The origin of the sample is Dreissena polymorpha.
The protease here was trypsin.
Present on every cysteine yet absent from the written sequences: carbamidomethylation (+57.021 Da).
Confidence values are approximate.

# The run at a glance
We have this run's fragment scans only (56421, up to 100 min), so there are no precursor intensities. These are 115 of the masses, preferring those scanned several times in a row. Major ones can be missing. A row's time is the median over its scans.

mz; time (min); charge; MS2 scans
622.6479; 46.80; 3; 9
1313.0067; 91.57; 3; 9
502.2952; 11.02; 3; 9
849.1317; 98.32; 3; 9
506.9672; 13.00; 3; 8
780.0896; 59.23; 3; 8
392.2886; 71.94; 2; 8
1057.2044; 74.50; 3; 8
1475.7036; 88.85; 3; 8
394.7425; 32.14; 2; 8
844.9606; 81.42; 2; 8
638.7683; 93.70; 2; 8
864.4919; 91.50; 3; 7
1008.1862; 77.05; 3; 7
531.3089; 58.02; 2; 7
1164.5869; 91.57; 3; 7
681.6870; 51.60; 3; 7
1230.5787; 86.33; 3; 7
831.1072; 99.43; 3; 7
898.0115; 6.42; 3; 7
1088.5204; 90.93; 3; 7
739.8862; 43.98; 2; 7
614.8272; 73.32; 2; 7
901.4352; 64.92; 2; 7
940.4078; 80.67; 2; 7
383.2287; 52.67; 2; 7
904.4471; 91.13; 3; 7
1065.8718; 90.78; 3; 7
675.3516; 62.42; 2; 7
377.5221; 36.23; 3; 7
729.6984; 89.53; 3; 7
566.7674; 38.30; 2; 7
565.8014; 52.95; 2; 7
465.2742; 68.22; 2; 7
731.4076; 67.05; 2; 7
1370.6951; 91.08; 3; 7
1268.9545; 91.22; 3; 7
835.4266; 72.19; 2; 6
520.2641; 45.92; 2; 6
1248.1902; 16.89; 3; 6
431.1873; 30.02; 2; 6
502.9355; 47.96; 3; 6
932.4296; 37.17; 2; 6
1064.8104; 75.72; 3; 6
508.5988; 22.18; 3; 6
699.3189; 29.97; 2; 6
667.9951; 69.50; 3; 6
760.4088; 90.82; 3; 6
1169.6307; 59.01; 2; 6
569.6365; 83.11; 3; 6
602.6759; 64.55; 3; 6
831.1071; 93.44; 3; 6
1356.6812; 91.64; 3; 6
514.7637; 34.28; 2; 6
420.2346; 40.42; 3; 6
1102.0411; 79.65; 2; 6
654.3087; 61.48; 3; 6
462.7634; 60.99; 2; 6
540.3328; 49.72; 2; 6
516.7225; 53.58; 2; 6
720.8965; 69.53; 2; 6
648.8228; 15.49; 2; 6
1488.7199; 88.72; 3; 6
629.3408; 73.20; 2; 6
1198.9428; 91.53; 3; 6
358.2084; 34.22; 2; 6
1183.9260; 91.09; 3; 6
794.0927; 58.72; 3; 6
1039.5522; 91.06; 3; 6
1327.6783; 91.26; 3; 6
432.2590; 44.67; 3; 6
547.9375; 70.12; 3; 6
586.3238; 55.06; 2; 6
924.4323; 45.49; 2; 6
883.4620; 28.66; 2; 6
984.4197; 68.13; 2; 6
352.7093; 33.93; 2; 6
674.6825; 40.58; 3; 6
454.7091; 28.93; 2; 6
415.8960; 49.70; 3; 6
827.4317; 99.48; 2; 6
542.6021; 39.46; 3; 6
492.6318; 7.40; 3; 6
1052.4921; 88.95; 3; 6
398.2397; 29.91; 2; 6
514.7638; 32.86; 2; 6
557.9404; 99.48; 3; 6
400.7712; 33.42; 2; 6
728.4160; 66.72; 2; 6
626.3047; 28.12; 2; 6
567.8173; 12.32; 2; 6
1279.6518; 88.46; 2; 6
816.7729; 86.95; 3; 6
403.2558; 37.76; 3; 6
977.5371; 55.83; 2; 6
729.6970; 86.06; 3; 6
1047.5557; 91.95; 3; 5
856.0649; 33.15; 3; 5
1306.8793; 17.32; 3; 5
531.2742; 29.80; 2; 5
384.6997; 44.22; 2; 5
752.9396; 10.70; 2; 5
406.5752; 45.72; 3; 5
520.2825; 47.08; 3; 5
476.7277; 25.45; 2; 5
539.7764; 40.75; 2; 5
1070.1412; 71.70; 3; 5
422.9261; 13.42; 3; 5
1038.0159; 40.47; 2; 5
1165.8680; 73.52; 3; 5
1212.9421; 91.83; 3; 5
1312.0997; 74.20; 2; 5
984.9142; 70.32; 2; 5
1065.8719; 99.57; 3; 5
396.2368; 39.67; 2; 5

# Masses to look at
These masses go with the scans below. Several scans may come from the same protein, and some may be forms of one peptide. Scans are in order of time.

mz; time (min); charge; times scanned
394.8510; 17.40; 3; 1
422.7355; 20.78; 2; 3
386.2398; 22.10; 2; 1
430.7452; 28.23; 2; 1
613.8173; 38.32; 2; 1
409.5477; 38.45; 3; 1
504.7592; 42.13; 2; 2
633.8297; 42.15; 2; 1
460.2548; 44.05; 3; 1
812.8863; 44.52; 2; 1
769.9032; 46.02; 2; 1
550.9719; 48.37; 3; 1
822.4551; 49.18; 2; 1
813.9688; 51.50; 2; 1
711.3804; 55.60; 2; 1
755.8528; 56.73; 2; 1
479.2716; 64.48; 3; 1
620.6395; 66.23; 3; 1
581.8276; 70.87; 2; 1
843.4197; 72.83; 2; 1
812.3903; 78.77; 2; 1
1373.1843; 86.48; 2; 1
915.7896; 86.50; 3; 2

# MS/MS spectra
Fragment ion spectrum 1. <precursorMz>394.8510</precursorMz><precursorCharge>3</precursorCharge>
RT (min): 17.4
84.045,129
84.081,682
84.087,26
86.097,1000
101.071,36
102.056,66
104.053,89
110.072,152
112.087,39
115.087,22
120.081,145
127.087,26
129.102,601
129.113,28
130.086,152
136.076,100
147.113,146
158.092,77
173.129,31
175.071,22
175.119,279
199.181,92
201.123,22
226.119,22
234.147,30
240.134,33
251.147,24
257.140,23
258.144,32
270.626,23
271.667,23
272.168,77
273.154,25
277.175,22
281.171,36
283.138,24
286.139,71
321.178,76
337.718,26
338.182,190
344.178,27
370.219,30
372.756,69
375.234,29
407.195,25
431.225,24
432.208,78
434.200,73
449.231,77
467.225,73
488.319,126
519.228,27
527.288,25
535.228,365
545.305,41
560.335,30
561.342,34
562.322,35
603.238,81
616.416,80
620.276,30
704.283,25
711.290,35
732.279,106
Peak annotations: 175.119 y1, 338.182 y2, 467.225 y3, 711.290 y5, 434.200 y6^2+, 535.228 y8^2+, 201.123 b2, 158.092 y1-17, 173.129 a2, 84.045 imm E-18, 86.097 imm L/I, 102.056 imm E, 112.087 imm R-17, 129.113 imm R, 136.076 imm Y
Top hit: ISDREDEYR
Assignment confidence: almost certain

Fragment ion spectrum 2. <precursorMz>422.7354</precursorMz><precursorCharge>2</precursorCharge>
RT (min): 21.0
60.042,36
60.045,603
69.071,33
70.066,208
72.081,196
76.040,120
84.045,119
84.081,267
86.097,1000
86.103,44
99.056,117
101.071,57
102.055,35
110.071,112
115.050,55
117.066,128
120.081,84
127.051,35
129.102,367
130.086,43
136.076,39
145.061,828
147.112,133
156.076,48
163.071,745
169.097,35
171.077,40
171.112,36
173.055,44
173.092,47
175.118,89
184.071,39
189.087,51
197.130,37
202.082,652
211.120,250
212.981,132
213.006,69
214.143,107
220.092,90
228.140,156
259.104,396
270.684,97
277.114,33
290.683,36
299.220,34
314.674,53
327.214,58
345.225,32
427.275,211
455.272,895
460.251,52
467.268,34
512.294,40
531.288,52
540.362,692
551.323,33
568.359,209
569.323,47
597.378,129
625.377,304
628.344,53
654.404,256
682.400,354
Peak annotations: 147.112 y1, 171.112 b2, 512.294 b5, 569.323 b6, 129.102 y1-18, 130.086 y1-17, 72.081 imm V, 84.045 imm E-18, 84.081 imm K-17, 102.055 imm E
Top hit: AVNRAGEK
Assignment confidence: about even
Further peaks fit a co-eluting peptide: TDPADVAR, charge 2, m/z 422.71; its peaks: 175.118 y1, 345.225 y3, 460.251 y4, 531.288 y5, 628.344 y6

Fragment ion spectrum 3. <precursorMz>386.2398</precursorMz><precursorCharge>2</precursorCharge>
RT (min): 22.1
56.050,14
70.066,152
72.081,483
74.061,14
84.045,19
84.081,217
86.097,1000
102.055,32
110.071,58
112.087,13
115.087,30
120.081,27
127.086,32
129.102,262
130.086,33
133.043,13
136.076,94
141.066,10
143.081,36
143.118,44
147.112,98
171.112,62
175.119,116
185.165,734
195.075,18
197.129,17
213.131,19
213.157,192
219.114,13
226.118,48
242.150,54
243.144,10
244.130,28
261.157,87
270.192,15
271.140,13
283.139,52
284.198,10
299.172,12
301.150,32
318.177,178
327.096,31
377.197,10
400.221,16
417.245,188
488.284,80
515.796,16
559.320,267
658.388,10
Peak annotations: 147.112 y1, 261.157 y2, 318.177 y3, 417.245 y4, 488.284 y5, 559.320 y6, 658.388 y7, 213.157 b2, 284.198 b3, 129.102 y1-18, 130.086 y1-17, 243.144 y2-18, 244.130 y2-17, 301.150 y3-17, 400.221 y4-17, 185.165 a2, 115.087 internal AA-28, 143.081 internal AA, 143.118 internal VA-28, 171.112 internal VA, 242.150 internal VAA, 271.140 internal VGN, 299.172 internal AAVG, 72.081 imm V, 84.081 imm K-17, 86.097 imm L/I
Top hit: LVAAVGNK
Assignment confidence: almost certain

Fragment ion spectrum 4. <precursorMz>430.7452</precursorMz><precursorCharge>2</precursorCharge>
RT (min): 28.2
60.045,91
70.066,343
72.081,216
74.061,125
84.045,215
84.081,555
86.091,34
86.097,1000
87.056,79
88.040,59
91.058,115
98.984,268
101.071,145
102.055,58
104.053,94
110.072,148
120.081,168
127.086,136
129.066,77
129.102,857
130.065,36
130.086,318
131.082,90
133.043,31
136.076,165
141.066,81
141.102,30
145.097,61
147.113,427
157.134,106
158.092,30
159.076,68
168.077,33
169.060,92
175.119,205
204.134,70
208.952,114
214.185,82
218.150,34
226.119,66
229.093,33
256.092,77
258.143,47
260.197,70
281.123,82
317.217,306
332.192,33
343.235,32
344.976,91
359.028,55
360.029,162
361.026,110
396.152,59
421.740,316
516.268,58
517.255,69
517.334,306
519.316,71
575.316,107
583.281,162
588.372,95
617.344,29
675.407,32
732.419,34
Peak annotations: 147.113 y1, 260.197 y2, 317.217 y3, 517.334 y5, 588.372 y6, 675.407 y7, 732.419 y8, 129.102 y1-18, 130.086 y1-17, 168.077 b2-18, 169.060 b2-17, 256.092 b3-17, 583.281 b7-18, 101.071 a1, 158.092 a2, 421.740 precursor-18^2+, 258.143 internal SLG, 60.045 imm S, 84.045 imm Q-17, 84.081 imm K-17, 86.097 imm L/I
Top hit: QGSASLGLK
Assignment confidence: almost certain

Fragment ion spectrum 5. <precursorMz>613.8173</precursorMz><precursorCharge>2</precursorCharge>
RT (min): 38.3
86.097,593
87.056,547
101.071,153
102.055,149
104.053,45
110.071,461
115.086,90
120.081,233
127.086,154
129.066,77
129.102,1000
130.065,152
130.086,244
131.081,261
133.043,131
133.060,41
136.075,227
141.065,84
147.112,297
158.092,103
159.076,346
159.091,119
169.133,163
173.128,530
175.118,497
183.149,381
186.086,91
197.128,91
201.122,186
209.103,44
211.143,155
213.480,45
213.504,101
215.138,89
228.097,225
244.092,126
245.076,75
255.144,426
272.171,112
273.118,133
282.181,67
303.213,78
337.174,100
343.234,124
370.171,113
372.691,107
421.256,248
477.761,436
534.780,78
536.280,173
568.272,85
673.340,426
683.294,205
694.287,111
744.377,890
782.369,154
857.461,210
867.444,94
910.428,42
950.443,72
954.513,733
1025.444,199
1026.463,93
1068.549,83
Peak annotations: 175.118 y1, 421.256 y3, 536.280 y4, 673.340 y5, 337.174 y5^2+, 744.377 y6, 372.691 y6^2+, 857.461 y7, 954.513 y8, 477.761 y8^2+, 1068.549 y9, 534.780 y9^2+, 159.076 b2, 273.118 b3, 370.171 b4, 158.092 y1-17, 141.065 b2-18, 131.081 a2, 183.149 internal PI-28, 186.086 internal AN, 209.103 internal AH, 211.143 internal PI, 282.181 internal PIA, 86.097 imm L/I, 87.056 imm N, 110.071 imm H, 120.081 imm F
Top hit: SANPIAHDFVR
Assignment confidence: almost certain

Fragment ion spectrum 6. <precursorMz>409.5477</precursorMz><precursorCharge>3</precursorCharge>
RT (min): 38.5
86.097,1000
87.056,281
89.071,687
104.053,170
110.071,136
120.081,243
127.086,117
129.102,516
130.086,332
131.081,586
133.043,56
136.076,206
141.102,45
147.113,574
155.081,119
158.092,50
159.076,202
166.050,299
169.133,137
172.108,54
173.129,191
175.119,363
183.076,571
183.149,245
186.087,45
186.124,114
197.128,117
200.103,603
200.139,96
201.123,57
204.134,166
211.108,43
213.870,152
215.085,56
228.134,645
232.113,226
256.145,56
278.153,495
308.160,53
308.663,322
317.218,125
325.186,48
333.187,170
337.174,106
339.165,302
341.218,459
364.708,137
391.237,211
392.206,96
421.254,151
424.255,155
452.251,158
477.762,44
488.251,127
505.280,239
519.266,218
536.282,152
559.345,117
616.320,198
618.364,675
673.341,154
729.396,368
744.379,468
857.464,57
Same neutral mass as scan 5, in a different charge state and at about the same time. The peaks in common include scan 5's y1, y3, y4, y5, y5^2+, y6, y7 and y8^2+.
Peak annotations: 175.119 y1, 421.254 y3, 536.282 y4, 673.341 y5, 337.174 y5^2+, 744.379 y6, 857.464 y7, 477.762 y8^2+, 159.076 b2, 158.092 y1-17, 131.081 a2, 325.186 internal NPI, 86.097 imm L/I, 87.056 imm N, 110.071 imm H, 120.081 imm F
Top hit: SANPIAHDFVR
Assignment confidence: almost certain

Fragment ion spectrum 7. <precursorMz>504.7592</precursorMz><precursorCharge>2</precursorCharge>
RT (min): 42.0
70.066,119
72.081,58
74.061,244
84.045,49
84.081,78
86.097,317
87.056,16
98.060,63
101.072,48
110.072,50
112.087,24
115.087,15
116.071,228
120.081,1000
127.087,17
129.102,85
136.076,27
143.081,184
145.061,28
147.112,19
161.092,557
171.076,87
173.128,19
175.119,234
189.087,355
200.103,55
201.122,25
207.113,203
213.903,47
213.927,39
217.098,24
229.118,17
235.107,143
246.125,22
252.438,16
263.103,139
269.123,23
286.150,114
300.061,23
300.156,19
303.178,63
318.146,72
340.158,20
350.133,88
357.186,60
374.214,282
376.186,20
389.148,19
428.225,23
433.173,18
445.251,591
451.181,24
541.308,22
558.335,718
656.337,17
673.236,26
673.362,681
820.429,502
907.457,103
Peak annotations: 175.119 y1, 303.178 y2, 374.214 y3, 445.251 y4, 558.335 y5, 673.362 y6, 820.429 y7, 907.457 y8, 189.087 b2, 451.181 b4, 286.150 y2-17, 357.186 y3-17, 428.225 y4-17, 541.308 y5-17, 656.337 y6-17, 171.076 b2-18, 318.146 b3-18, 433.173 b4-18, 74.061 a1, 161.092 a2, 115.087 internal AA-28, 143.081 internal AA, 200.103 internal AQ, 201.122 internal DL-28, 207.113 internal SF-28, 217.098 internal SF-18, 229.118 internal DL, 235.107 internal SF, 263.103 internal FD, 300.156 internal DLA, 350.133 internal SFD, 376.186 internal FDL, 84.045 imm Q-17, 86.097 imm L/I, 101.072 imm Q, 112.087 imm R-17, 120.081 imm F
Top hit: TSFDLAAQR
Assignment confidence: almost certain

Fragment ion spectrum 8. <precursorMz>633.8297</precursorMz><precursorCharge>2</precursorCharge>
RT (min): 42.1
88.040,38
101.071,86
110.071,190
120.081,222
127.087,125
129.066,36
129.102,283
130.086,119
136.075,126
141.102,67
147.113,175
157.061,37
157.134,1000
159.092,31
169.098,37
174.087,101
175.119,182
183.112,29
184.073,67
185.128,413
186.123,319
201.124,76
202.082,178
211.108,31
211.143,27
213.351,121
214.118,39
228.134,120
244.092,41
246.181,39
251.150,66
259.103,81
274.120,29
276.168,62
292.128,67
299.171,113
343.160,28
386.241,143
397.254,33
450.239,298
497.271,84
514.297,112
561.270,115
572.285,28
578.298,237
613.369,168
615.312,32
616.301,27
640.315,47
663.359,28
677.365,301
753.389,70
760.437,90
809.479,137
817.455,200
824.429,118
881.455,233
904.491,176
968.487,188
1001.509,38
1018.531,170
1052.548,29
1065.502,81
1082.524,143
Peak annotations: 147.113 y1, 246.181 y2, 450.239 y4, 578.298 y5, 677.365 y6, 824.429 y7, 881.455 y8, 968.487 y9, 1082.524 y10, 185.128 b2, 299.171 b3, 129.102 y1-18, 130.086 y1-17, 386.241 y4-64, 514.297 y5-64, 561.270 y5-17, 613.369 y6-64, 760.437 y7-64, 817.455 y8-64, 904.491 y9-64, 1018.531 y10-64, 1065.502 y10-17, 572.285 b6-18, 157.134 a2, 174.087 internal NS-28, 184.073 internal NS-18, 202.082 internal NS, 228.134 internal LN, 259.103 internal NSG, 274.120 internal SGF-18, 292.128 internal SGF, 101.071 imm Q, 120.081 imm F
Top hit: ALNSGFVQGM[Oxidation]VK
Assignment confidence: almost certain

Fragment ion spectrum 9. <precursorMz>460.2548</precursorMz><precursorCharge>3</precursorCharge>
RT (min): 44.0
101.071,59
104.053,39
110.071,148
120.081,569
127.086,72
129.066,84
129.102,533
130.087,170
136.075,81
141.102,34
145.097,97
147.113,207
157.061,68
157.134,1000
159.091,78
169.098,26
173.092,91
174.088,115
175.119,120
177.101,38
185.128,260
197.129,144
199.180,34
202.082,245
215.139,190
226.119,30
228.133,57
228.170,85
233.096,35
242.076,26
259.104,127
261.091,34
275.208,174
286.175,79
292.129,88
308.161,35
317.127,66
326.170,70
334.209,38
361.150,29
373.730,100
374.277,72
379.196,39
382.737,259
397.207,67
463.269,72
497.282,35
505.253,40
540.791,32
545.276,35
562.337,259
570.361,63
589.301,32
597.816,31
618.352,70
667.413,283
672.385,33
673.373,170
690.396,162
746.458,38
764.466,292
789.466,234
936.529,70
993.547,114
Against scan 8, the neutral mass is about 112.10 Da heavier. Recurring here: scan 8's b2 and y1. Moved by the same mass: scan 8's y4 to 562.337 (y5 here), y5 to 690.396 (y6 here), y6 to 789.466 (y7 here), y7 to 936.529 (y8 here), y8 to 993.547 (y9 here).
Peak annotations: 147.113 y1, 275.208 y2, 374.277 y3, 562.337 y5, 690.396 y6, 789.466 y7, 936.529 y8, 993.547 y9, 497.282 y9^2+, 540.791 y10^2+, 597.816 y11^2+, 185.128 b2, 129.102 y1-18, 130.087 y1-17, 673.373 y6-17, 589.301 y11-17^2+, 157.134 a2, 174.088 internal NS-28, 202.082 internal NS, 228.133 internal LN, 228.170 internal VK, 259.104 internal NSG, 292.129 internal SGF, 317.127 internal QGM, 101.071 imm Q, 104.053 imm M, 120.081 imm F
Top hit: ALNSGFVQGMVKK
Assignment confidence: almost certain

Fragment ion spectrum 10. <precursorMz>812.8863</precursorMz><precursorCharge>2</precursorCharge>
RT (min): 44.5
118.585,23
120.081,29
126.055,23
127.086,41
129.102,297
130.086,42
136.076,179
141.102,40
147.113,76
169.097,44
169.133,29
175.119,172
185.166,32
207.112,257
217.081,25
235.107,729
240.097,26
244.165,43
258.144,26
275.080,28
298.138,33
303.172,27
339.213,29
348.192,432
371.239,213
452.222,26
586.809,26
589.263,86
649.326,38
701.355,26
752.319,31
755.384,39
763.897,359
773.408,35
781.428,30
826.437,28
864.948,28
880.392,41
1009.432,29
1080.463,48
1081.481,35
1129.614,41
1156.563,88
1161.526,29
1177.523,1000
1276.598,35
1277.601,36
Peak annotations: 175.119 y1, 452.222 y3, 752.319 y6, 880.392 y7, 1009.432 y8, 1080.463 y9, 1177.523 y10, 589.263 y10^2+, 1276.598 y11, 235.107 b2, 348.192 b3, 207.112 a2, 141.102 internal PA-28, 169.097 internal PA, 298.138 internal PAE, 136.076 imm Y, 1277.601 y11 iso1
Top hit: AYLVPAEQNGEYNR selected as M+1
Assignment confidence: highly likely

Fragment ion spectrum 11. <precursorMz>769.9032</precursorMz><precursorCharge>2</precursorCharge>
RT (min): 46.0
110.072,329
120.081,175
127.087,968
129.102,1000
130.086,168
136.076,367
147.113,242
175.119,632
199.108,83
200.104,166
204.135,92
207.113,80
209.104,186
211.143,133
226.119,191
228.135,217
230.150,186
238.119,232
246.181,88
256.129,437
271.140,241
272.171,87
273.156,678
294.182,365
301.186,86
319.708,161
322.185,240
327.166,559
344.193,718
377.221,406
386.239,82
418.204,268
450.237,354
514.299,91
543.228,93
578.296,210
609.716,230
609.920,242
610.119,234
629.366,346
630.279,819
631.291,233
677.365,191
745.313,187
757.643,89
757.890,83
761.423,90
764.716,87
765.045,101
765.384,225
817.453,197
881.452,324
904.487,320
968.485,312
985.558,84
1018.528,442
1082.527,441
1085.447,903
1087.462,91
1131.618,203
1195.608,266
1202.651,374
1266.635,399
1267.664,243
Against scan 8, this peptide measures about 272.15 Da heavier. Recurring here: scan 8's y1, y2, y4, y5, y6, y8, y9 and y10.
Peak annotations: 147.113 y1, 246.181 y2, 450.237 y4, 578.296 y5, 677.365 y6, 881.452 y8, 968.485 y9, 1082.527 y10, 1195.608 y11, 273.156 b2, 344.193 b3, 129.102 y1-18, 130.086 y1-17, 386.239 y4-64, 514.299 y5-64, 817.453 y8-64, 904.487 y9-64, 1018.528 y10-64, 1131.618 y11-64, 1202.651 y12-64, 256.129 b2-17, 327.166 b3-17, 120.081 imm F
Top hit: TK[Carbamyl]ALNSGFVQGM[Oxidation]VK
Assignment confidence: highly likely

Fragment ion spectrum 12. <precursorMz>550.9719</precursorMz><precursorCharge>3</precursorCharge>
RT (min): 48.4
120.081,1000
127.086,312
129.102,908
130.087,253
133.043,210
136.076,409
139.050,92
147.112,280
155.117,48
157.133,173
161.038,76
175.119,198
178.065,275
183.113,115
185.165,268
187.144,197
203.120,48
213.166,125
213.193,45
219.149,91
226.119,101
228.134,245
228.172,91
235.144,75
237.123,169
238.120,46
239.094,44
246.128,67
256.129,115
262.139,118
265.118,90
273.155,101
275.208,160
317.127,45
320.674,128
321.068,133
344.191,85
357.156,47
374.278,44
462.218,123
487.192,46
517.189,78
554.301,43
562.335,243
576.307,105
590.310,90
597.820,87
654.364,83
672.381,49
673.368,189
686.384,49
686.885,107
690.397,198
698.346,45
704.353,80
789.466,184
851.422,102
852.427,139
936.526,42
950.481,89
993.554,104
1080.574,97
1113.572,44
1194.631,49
Against scan 11, the neutral mass is about 112.10 Da heavier. Shared peaks include scan 11's b2, b3 and y1. Shifted by that mass: scan 11's y4 to 562.335 (y5 here), y5 to 690.397 (y6 here), y6 to 789.466 (y7 here), y8 to 993.554 (y9 here), y9 to 1080.574 (y10 here).
Peak annotations: 147.112 y1, 275.208 y2, 374.278 y3, 562.335 y5, 690.397 y6, 789.466 y7, 936.526 y8, 993.554 y9, 1080.574 y10, 1194.631 y11, 597.820 y11^2+, 654.364 y12^2+, 273.155 b2, 344.191 b3, 129.102 y1-18, 130.087 y1-17, 673.368 y6-17, 256.129 b2-17, 554.301 b5-17, 320.674 b6-18^2+, 698.346 b7-17, 317.127 internal QGM, 120.081 imm F
Top hit: TK[Carbamyl]ALNSGFVQGMVKK
Assignment confidence: more likely than not
Runners-up: [Carbamyl]-TKALNSGFVQGMVKK - less likely

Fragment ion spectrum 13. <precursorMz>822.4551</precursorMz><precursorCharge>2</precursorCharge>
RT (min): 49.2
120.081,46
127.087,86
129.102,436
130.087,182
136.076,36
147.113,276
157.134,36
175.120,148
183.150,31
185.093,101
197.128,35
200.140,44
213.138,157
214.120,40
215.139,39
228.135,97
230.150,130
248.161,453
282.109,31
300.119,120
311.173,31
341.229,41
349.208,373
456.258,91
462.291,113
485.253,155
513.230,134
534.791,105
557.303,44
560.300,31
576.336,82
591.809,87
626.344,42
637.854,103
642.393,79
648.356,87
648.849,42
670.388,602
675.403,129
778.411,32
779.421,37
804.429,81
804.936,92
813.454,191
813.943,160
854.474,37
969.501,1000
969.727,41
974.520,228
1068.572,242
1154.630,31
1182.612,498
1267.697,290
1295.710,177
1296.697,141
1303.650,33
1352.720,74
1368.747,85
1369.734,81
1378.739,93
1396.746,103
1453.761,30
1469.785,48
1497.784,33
Peak annotations: 147.113 y1, 248.161 y2, 349.208 y3, 462.291 y4, 576.336 y5, 675.403 y6, 974.520 y9, 341.229 b3, 456.258 b4, 557.303 b5, 670.388 b6, 854.474 b8, 969.501 b9, 485.253 b9^2+, 1068.572 b10, 534.791 b10^2+, 1182.612 b11, 591.809 b11^2+, 1295.710 b12, 648.356 b12^2+, 1396.746 b13, 1497.784 b14, 129.102 y1-18, 130.087 y1-17, 230.150 y2-18, 778.411 y14-17^2+, 1378.739 b13-18, 157.134 a2, 642.393 a6, 1267.697 a12, 1368.747 a13, 813.454 precursor-18^2+, 813.943 precursor-17^2+, 185.093 internal PS, 197.128 internal TL-18, 200.140 internal NL-28, 214.120 internal VN, 215.139 internal TL, 228.135 internal NL, 282.109 internal PSD-18, 300.119 internal PSD, 513.230 internal PSDVN
Top hit: ALRDTLPSDVNLTTK
Assignment confidence: almost certain

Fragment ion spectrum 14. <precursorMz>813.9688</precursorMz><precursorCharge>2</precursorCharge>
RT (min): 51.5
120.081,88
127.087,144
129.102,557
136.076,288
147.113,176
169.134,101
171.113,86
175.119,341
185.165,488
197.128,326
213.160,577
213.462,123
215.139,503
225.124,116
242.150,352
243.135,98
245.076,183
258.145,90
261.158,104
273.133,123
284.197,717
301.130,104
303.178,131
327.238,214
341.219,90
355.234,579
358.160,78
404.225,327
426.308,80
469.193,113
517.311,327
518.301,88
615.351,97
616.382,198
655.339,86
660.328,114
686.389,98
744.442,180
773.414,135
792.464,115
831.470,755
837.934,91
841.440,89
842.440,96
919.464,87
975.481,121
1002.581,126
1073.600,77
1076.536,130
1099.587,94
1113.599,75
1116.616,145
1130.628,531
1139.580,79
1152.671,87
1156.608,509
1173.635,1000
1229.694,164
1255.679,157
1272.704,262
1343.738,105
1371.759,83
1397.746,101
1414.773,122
Relative to scan 3, this peptide measures about 855.46 Da heavier. The peaks in common include scan 3's b2 and b3. Shifted by that mass: scan 3's y2 to 1116.616 (y9 here), y3 to 1173.635 (y10 here), y4 to 1272.704 (y11 here), y5 to 1343.738 (y12 here), y6 to 1414.773 (y13 here).
Peak annotations: 175.119 y1, 303.178 y2, 404.225 y3, 517.311 y4, 616.382 y5, 744.442 y6, 831.470 y7, 1116.616 y9, 1173.635 y10, 1272.704 y11, 1343.738 y12, 1414.773 y13, 213.160 b2, 284.197 b3, 355.234 b4, 1099.587 y9-17, 1156.608 y10-17, 1255.679 y11-17, 1397.746 y13-17, 185.165 a2, 327.238 a4, 171.113 internal VA, 197.128 internal LT-18, 215.139 internal LT, 242.150 internal VAA, 341.219 internal QVL
Top hit: LVAAVGNK[Carbamyl]SQVLTQR
Assignment confidence: highly likely

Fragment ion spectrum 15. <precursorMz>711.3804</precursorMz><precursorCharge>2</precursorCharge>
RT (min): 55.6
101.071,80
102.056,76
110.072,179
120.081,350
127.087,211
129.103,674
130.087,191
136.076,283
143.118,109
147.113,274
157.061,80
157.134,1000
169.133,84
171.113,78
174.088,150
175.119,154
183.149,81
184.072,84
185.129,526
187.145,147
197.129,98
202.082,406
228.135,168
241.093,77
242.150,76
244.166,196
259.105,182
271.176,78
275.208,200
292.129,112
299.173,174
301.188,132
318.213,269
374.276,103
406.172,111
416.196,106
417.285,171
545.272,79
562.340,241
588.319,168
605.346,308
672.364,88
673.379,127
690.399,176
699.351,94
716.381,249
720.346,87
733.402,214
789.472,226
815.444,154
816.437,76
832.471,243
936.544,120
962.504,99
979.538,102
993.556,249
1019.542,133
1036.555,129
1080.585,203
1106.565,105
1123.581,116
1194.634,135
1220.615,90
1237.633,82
Against scan 9, the neutral mass is about 43.00 Da heavier. Recurring here: that scan's b2 and y1. Moved by the same mass: scan 9's y2 to 318.213, y3 to 417.285, y5 to 605.346, y6 to 733.402, y7 to 832.471.
Peak annotations: 147.113 y1, 318.213 y2, 417.285 y3, 605.346 y5, 733.402 y6, 832.471 y7, 979.538 y8, 1036.555 y9, 1123.581 y10, 1237.633 y11, 185.129 b2, 299.173 b3, 129.103 y1-18, 130.087 y1-17, 301.188 y2-17, 588.319 y5-17, 716.381 y6-17, 815.444 y7-17, 962.504 y8-17, 1019.542 y9-17, 1106.565 y10-17, 1220.615 y11-17, 157.134 a2, 271.176 a3, 174.088 internal NS-28, 184.072 internal NS-18, 202.082 internal NS, 228.135 internal LN, 241.093 internal NSG-18, 259.105 internal NSG, 292.129 internal SGF, 406.172 internal NSGF, 416.196 internal VQGM, 101.071 imm Q, 120.081 imm F
Top hit: ALNSGFVQGMVK[Carbamyl]K
Assignment confidence: highly likely

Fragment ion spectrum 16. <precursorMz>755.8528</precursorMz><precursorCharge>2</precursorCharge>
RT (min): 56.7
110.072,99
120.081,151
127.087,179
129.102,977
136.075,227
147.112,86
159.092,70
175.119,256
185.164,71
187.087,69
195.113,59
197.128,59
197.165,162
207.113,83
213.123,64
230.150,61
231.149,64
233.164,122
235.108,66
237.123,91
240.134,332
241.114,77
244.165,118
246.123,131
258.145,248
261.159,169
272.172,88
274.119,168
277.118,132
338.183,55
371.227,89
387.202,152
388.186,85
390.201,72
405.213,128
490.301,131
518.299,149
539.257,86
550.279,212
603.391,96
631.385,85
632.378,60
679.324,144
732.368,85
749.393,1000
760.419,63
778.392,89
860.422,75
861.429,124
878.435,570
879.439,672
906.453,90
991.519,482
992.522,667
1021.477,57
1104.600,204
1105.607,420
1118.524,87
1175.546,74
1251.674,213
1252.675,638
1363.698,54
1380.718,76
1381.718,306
Peak annotations: 175.119 y1, 550.279 y4, 679.324 y5, 778.392 y6, 906.453 y7, 1021.477 y8, 1118.524 y9, 1175.546 y10, 235.108 b2, 207.113 a2, 120.081 imm F, 136.075 imm Y
Top hit: YATGPDQVEPMFR
Assignment confidence: highly likely
Further peaks fit a co-eluting peptide: KEFLIEPISNYR, charge 2, m/z 754.91; its peaks: 258.145 b2, 338.183 y2, 405.213 b3, 518.299 b4, 539.257 y4, 631.385 b5, 749.393 y6, 760.419 b6, 878.435 y7, 991.519 y8, 1104.600 y9, 1251.674 y10, 1380.718 y11

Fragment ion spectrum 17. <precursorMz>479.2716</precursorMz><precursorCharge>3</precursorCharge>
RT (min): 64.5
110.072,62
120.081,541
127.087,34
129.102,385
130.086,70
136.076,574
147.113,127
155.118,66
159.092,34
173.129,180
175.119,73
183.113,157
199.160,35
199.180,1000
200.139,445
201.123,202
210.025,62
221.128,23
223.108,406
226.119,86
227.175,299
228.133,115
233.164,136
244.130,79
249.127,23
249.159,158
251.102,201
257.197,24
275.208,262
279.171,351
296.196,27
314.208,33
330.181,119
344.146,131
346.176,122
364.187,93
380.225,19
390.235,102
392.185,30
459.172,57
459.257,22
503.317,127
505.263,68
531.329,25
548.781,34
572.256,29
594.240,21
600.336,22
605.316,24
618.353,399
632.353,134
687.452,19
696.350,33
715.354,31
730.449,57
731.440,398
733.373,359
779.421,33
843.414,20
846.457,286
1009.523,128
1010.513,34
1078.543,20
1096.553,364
Peak annotations: 147.113 y1, 275.208 y2, 390.235 y3, 503.317 y4, 733.373 y6, 846.457 y7, 1009.523 y8, 505.263 y8^2+, 1096.553 y9, 548.781 y9^2+, 605.316 y10^2+, 227.175 b2, 129.102 y1-18, 130.086 y1-17, 257.197 y2-18, 600.336 y5-18, 1078.543 y9-18, 199.180 a2, 173.129 internal IS-28, 183.113 internal IS-18, 201.123 internal IS, 223.108 internal SY-28, 244.130 internal DK, 251.102 internal SY, 296.196 internal LIS-18, 314.208 internal LIS, 344.146 internal IDD, 346.176 internal ISY-18, 364.187 internal ISY, 459.172 internal DDLD, 136.076 imm Y
Top hit: ILISYIDDLDKK
Assignment confidence: almost certain

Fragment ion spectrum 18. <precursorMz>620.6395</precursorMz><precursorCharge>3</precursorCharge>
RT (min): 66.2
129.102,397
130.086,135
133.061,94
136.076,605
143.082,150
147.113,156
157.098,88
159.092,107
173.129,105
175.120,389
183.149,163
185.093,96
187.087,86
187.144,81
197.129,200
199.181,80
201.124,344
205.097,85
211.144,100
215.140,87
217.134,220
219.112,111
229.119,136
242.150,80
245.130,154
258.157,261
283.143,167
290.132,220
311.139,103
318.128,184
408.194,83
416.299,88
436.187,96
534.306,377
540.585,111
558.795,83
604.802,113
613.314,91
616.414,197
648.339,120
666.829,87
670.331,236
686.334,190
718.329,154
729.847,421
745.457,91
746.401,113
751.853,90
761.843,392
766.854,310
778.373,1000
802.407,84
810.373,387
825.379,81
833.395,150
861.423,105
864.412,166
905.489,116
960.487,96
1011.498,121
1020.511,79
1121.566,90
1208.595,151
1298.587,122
Peak annotations: 175.120 y1, 416.299 y3, 616.414 y5, 745.457 y6, 905.489 y7, 1020.511 y8, 1121.566 y9, 1208.595 y10, 604.802 y10^2+, 751.853 y12^2+, 825.379 y13^2+, 211.144 b2, 183.149 a2, 408.194 internal PFY, 136.076 imm Y
Top hit: IPFYMSTDCESLLKR
Assignment confidence: almost certain

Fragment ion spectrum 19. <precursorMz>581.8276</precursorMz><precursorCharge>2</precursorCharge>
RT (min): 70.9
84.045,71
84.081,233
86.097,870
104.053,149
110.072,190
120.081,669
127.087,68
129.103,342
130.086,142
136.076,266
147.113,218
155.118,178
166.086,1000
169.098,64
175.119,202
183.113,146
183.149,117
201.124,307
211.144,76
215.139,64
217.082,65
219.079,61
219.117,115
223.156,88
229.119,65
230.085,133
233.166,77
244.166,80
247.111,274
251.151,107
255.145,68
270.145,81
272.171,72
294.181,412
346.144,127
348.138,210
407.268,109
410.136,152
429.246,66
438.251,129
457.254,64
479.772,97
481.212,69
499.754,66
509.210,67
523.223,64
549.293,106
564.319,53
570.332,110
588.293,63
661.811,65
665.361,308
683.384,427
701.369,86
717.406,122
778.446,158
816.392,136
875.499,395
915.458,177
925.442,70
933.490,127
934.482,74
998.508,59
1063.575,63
Peak annotations: 175.119 y1, 564.319 y4, 665.361 y5, 778.446 y6, 875.499 y7, 438.251 y7^2+, 1063.575 y9, 429.246 y7-18^2+, 479.772 y8-18^2+, 169.098 b2-18, 270.145 b3-18, 84.045 imm E-18, 86.097 imm L/I, 120.081 imm F
Top hit: VSTPLTEFIR
Assignment confidence: almost certain
Further peaks fit a co-eluting peptide: VM[Oxidation]VDMYIFK, charge 2, m/z 581.29; its peaks: 147.113 y1, 247.111 b2, 294.181 y2, 407.268 y3, 570.332 y4, 701.369 y5, 816.392 y6, 915.458 y7

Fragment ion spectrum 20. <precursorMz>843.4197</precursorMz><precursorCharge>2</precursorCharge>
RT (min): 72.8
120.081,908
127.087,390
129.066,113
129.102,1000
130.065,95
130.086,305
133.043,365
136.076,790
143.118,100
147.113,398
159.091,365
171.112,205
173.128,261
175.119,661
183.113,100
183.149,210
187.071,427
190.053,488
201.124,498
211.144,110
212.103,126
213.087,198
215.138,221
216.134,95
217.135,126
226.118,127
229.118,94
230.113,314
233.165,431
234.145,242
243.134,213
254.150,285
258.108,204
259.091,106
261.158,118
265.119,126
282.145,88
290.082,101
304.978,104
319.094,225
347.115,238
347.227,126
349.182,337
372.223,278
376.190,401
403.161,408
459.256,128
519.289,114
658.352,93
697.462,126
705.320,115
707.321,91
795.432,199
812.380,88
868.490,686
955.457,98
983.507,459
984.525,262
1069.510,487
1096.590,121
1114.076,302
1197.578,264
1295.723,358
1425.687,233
Peak annotations: 175.119 y1, 349.182 y3, 519.289 y5, 795.432 y7, 955.457 y8, 1069.510 y9, 1197.578 y10, 1425.687 y12, 261.158 b2, 376.190 b3, 233.165 a2, 120.081 imm F, 133.043 imm C(cam), 136.076 imm Y
Top hit: FIDLQNCYLAVSSR
Assignment confidence: almost certain

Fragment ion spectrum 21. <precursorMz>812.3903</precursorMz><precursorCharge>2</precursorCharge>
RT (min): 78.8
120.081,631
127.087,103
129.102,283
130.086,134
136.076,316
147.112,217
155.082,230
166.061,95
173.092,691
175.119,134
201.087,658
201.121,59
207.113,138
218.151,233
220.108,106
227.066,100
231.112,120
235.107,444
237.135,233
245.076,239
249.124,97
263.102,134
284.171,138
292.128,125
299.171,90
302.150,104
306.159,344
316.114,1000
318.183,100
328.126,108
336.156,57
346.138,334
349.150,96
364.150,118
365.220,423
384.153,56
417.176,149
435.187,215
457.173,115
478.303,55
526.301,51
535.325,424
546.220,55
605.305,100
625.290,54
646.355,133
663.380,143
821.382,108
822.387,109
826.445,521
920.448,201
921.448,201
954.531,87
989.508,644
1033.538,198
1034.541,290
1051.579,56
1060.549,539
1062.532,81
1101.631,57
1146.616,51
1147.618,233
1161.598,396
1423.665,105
Peak annotations: 147.112 y1, 218.151 y2, 365.220 y3, 478.303 y4, 535.325 y5, 663.380 y6, 826.445 y7, 989.508 y8, 1060.549 y9, 1161.598 y10, 201.087 b2, 316.114 b3, 129.102 y1-18, 130.086 y1-17, 201.121 y2-17, 646.355 y6-17, 546.220 b5-18, 173.092 a2, 207.113 internal AY-28, 227.066 internal ED-18, 231.112 internal FT-18, 235.107 internal AY, 245.076 internal ED, 249.124 internal FT, 263.102 internal DF, 292.128 internal YQ, 299.171 internal QGL, 318.183 internal GLF, 336.156 internal TAY, 346.138 internal DFT-18, 349.150 internal YQG, 364.150 internal DFT, 435.187 internal DFTA, 120.081 imm F, 136.076 imm Y
Top hit: AEDFTAYYQGLFAK
Assignment confidence: almost certain

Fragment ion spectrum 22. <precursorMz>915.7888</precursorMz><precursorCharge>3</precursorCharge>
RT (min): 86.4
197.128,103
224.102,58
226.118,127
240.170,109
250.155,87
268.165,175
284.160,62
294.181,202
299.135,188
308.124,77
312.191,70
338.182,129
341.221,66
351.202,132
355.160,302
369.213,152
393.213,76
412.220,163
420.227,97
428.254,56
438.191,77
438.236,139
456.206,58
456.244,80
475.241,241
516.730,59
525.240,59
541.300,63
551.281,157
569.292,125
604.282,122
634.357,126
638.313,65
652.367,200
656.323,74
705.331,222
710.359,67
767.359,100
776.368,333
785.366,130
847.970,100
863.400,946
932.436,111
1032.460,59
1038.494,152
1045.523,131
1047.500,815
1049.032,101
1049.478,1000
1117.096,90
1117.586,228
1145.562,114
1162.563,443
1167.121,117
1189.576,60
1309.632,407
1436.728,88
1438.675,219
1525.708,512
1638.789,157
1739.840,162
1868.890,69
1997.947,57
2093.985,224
Peak annotations: none
Top hit: no confident match

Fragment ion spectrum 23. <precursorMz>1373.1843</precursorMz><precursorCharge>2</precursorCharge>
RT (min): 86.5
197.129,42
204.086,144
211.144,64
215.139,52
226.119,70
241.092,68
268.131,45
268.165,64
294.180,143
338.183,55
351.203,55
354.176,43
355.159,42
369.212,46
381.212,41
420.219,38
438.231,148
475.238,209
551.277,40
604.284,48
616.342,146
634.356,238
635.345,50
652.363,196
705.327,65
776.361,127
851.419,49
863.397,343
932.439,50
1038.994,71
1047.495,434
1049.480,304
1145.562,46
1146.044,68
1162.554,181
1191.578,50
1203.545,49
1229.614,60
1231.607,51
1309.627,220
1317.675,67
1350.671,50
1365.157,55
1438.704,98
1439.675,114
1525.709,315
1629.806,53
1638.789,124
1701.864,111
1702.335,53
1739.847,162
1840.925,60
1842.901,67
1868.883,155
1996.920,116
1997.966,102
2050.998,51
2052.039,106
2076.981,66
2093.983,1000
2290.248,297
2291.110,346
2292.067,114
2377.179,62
Peak annotations: none
Top hit: no peptide assigned

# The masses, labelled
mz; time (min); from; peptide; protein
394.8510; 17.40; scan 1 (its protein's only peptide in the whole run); ISDREDEYR; TOG domain-containing protein (A0A9D4HG22) (rests on one peptide)
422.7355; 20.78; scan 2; AVNRAGEK (only a guess); -
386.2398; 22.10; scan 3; LVAAVGNK; Proteasome subunit alpha type (A0A9D4HZ59)
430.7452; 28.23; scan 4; QGSASLGLK; Proteasome subunit alpha type (A0A9D4HZ59)
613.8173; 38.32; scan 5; SANPIAHDFVR; Phosphatidylinositol-specific phospholipase C X domain-containing protein (A0A9D4G5N2)
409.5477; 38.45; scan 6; SANPIAHDFVR; Phosphatidylinositol-specific phospholipase C X domain-containing protein (A0A9D4G5N2)
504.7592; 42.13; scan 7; TSFDLAAQR; Thiaminase-2/PQQC domain-containing protein (A0A9D4GTD5)
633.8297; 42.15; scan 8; ALNSGFVQGM[Oxidation]VK; Thiaminase-2/PQQC domain-containing protein (A0A9D4GTD5)
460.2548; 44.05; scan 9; ALNSGFVQGMVKK; Thiaminase-2/PQQC domain-containing protein (A0A9D4GTD5)
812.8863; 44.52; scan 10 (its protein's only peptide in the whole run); AYLVPAEQNGEYNR selected as M+1; Integrin alpha-2 domain-containing protein (A0A9D3Y583) (rests on one peptide)
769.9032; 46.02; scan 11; TK[Carbamyl]ALNSGFVQGM[Oxidation]VK; Thiaminase-2/PQQC domain-containing protein (A0A9D4GTD5)
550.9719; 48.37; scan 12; TK[Carbamyl]ALNSGFVQGMVKK (site uncertain); Thiaminase-2/PQQC domain-containing protein (A0A9D4GTD5)
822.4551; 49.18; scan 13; ALRDTLPSDVNLTTK; Proteasome subunit alpha type (A0A9D4HZ59)
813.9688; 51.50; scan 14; LVAAVGNK[Carbamyl]SQVLTQR; Proteasome subunit alpha type (A0A9D4HZ59)
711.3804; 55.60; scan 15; ALNSGFVQGMVK[Carbamyl]K; Thiaminase-2/PQQC domain-containing protein (A0A9D4GTD5)
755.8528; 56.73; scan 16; YATGPDQVEPMFR; Protein argonaute-1 (A0A9D4DGU5)
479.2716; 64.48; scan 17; ILISYIDDLDKK; FF domain-containing protein (A0A9D4J0F5)
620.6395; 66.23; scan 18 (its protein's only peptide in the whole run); IPFYMSTDCESLLKR; non-specific serine/threonine protein kinase (A0A9D4KQW5) (rests on one peptide)
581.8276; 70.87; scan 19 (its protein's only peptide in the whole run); VSTPLTEFIR; Uncharacterized protein (A0A9D4JCV7) (rests on one peptide)
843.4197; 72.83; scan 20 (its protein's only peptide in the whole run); FIDLQNCYLAVSSR; Pleckstrin (A0A9D4GLX6) (rests on one peptide)
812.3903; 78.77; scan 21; AEDFTAYYQGLFAK; Thiaminase-2/PQQC domain-containing protein (A0A9D4GTD5)
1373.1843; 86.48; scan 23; unknown; -
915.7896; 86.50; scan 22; unknown; -

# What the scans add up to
- Scans 3, 4, 13 and 14: 4 peptides of Proteasome subunit alpha type (DPMN_044911, A0A9D4HZ59). These scans cover residues 31-39, 108-122 and 194-208 of its 281 residues.
- Scans 7, 8, 9, 11, 12, 15 and 21: 6 peptides of Thiaminase-2/PQQC domain-containing protein (DPMN_125119, A0A9D4GTD5). These scans cover residues 50-64, 87-95 and 109-122 of its 216 residues.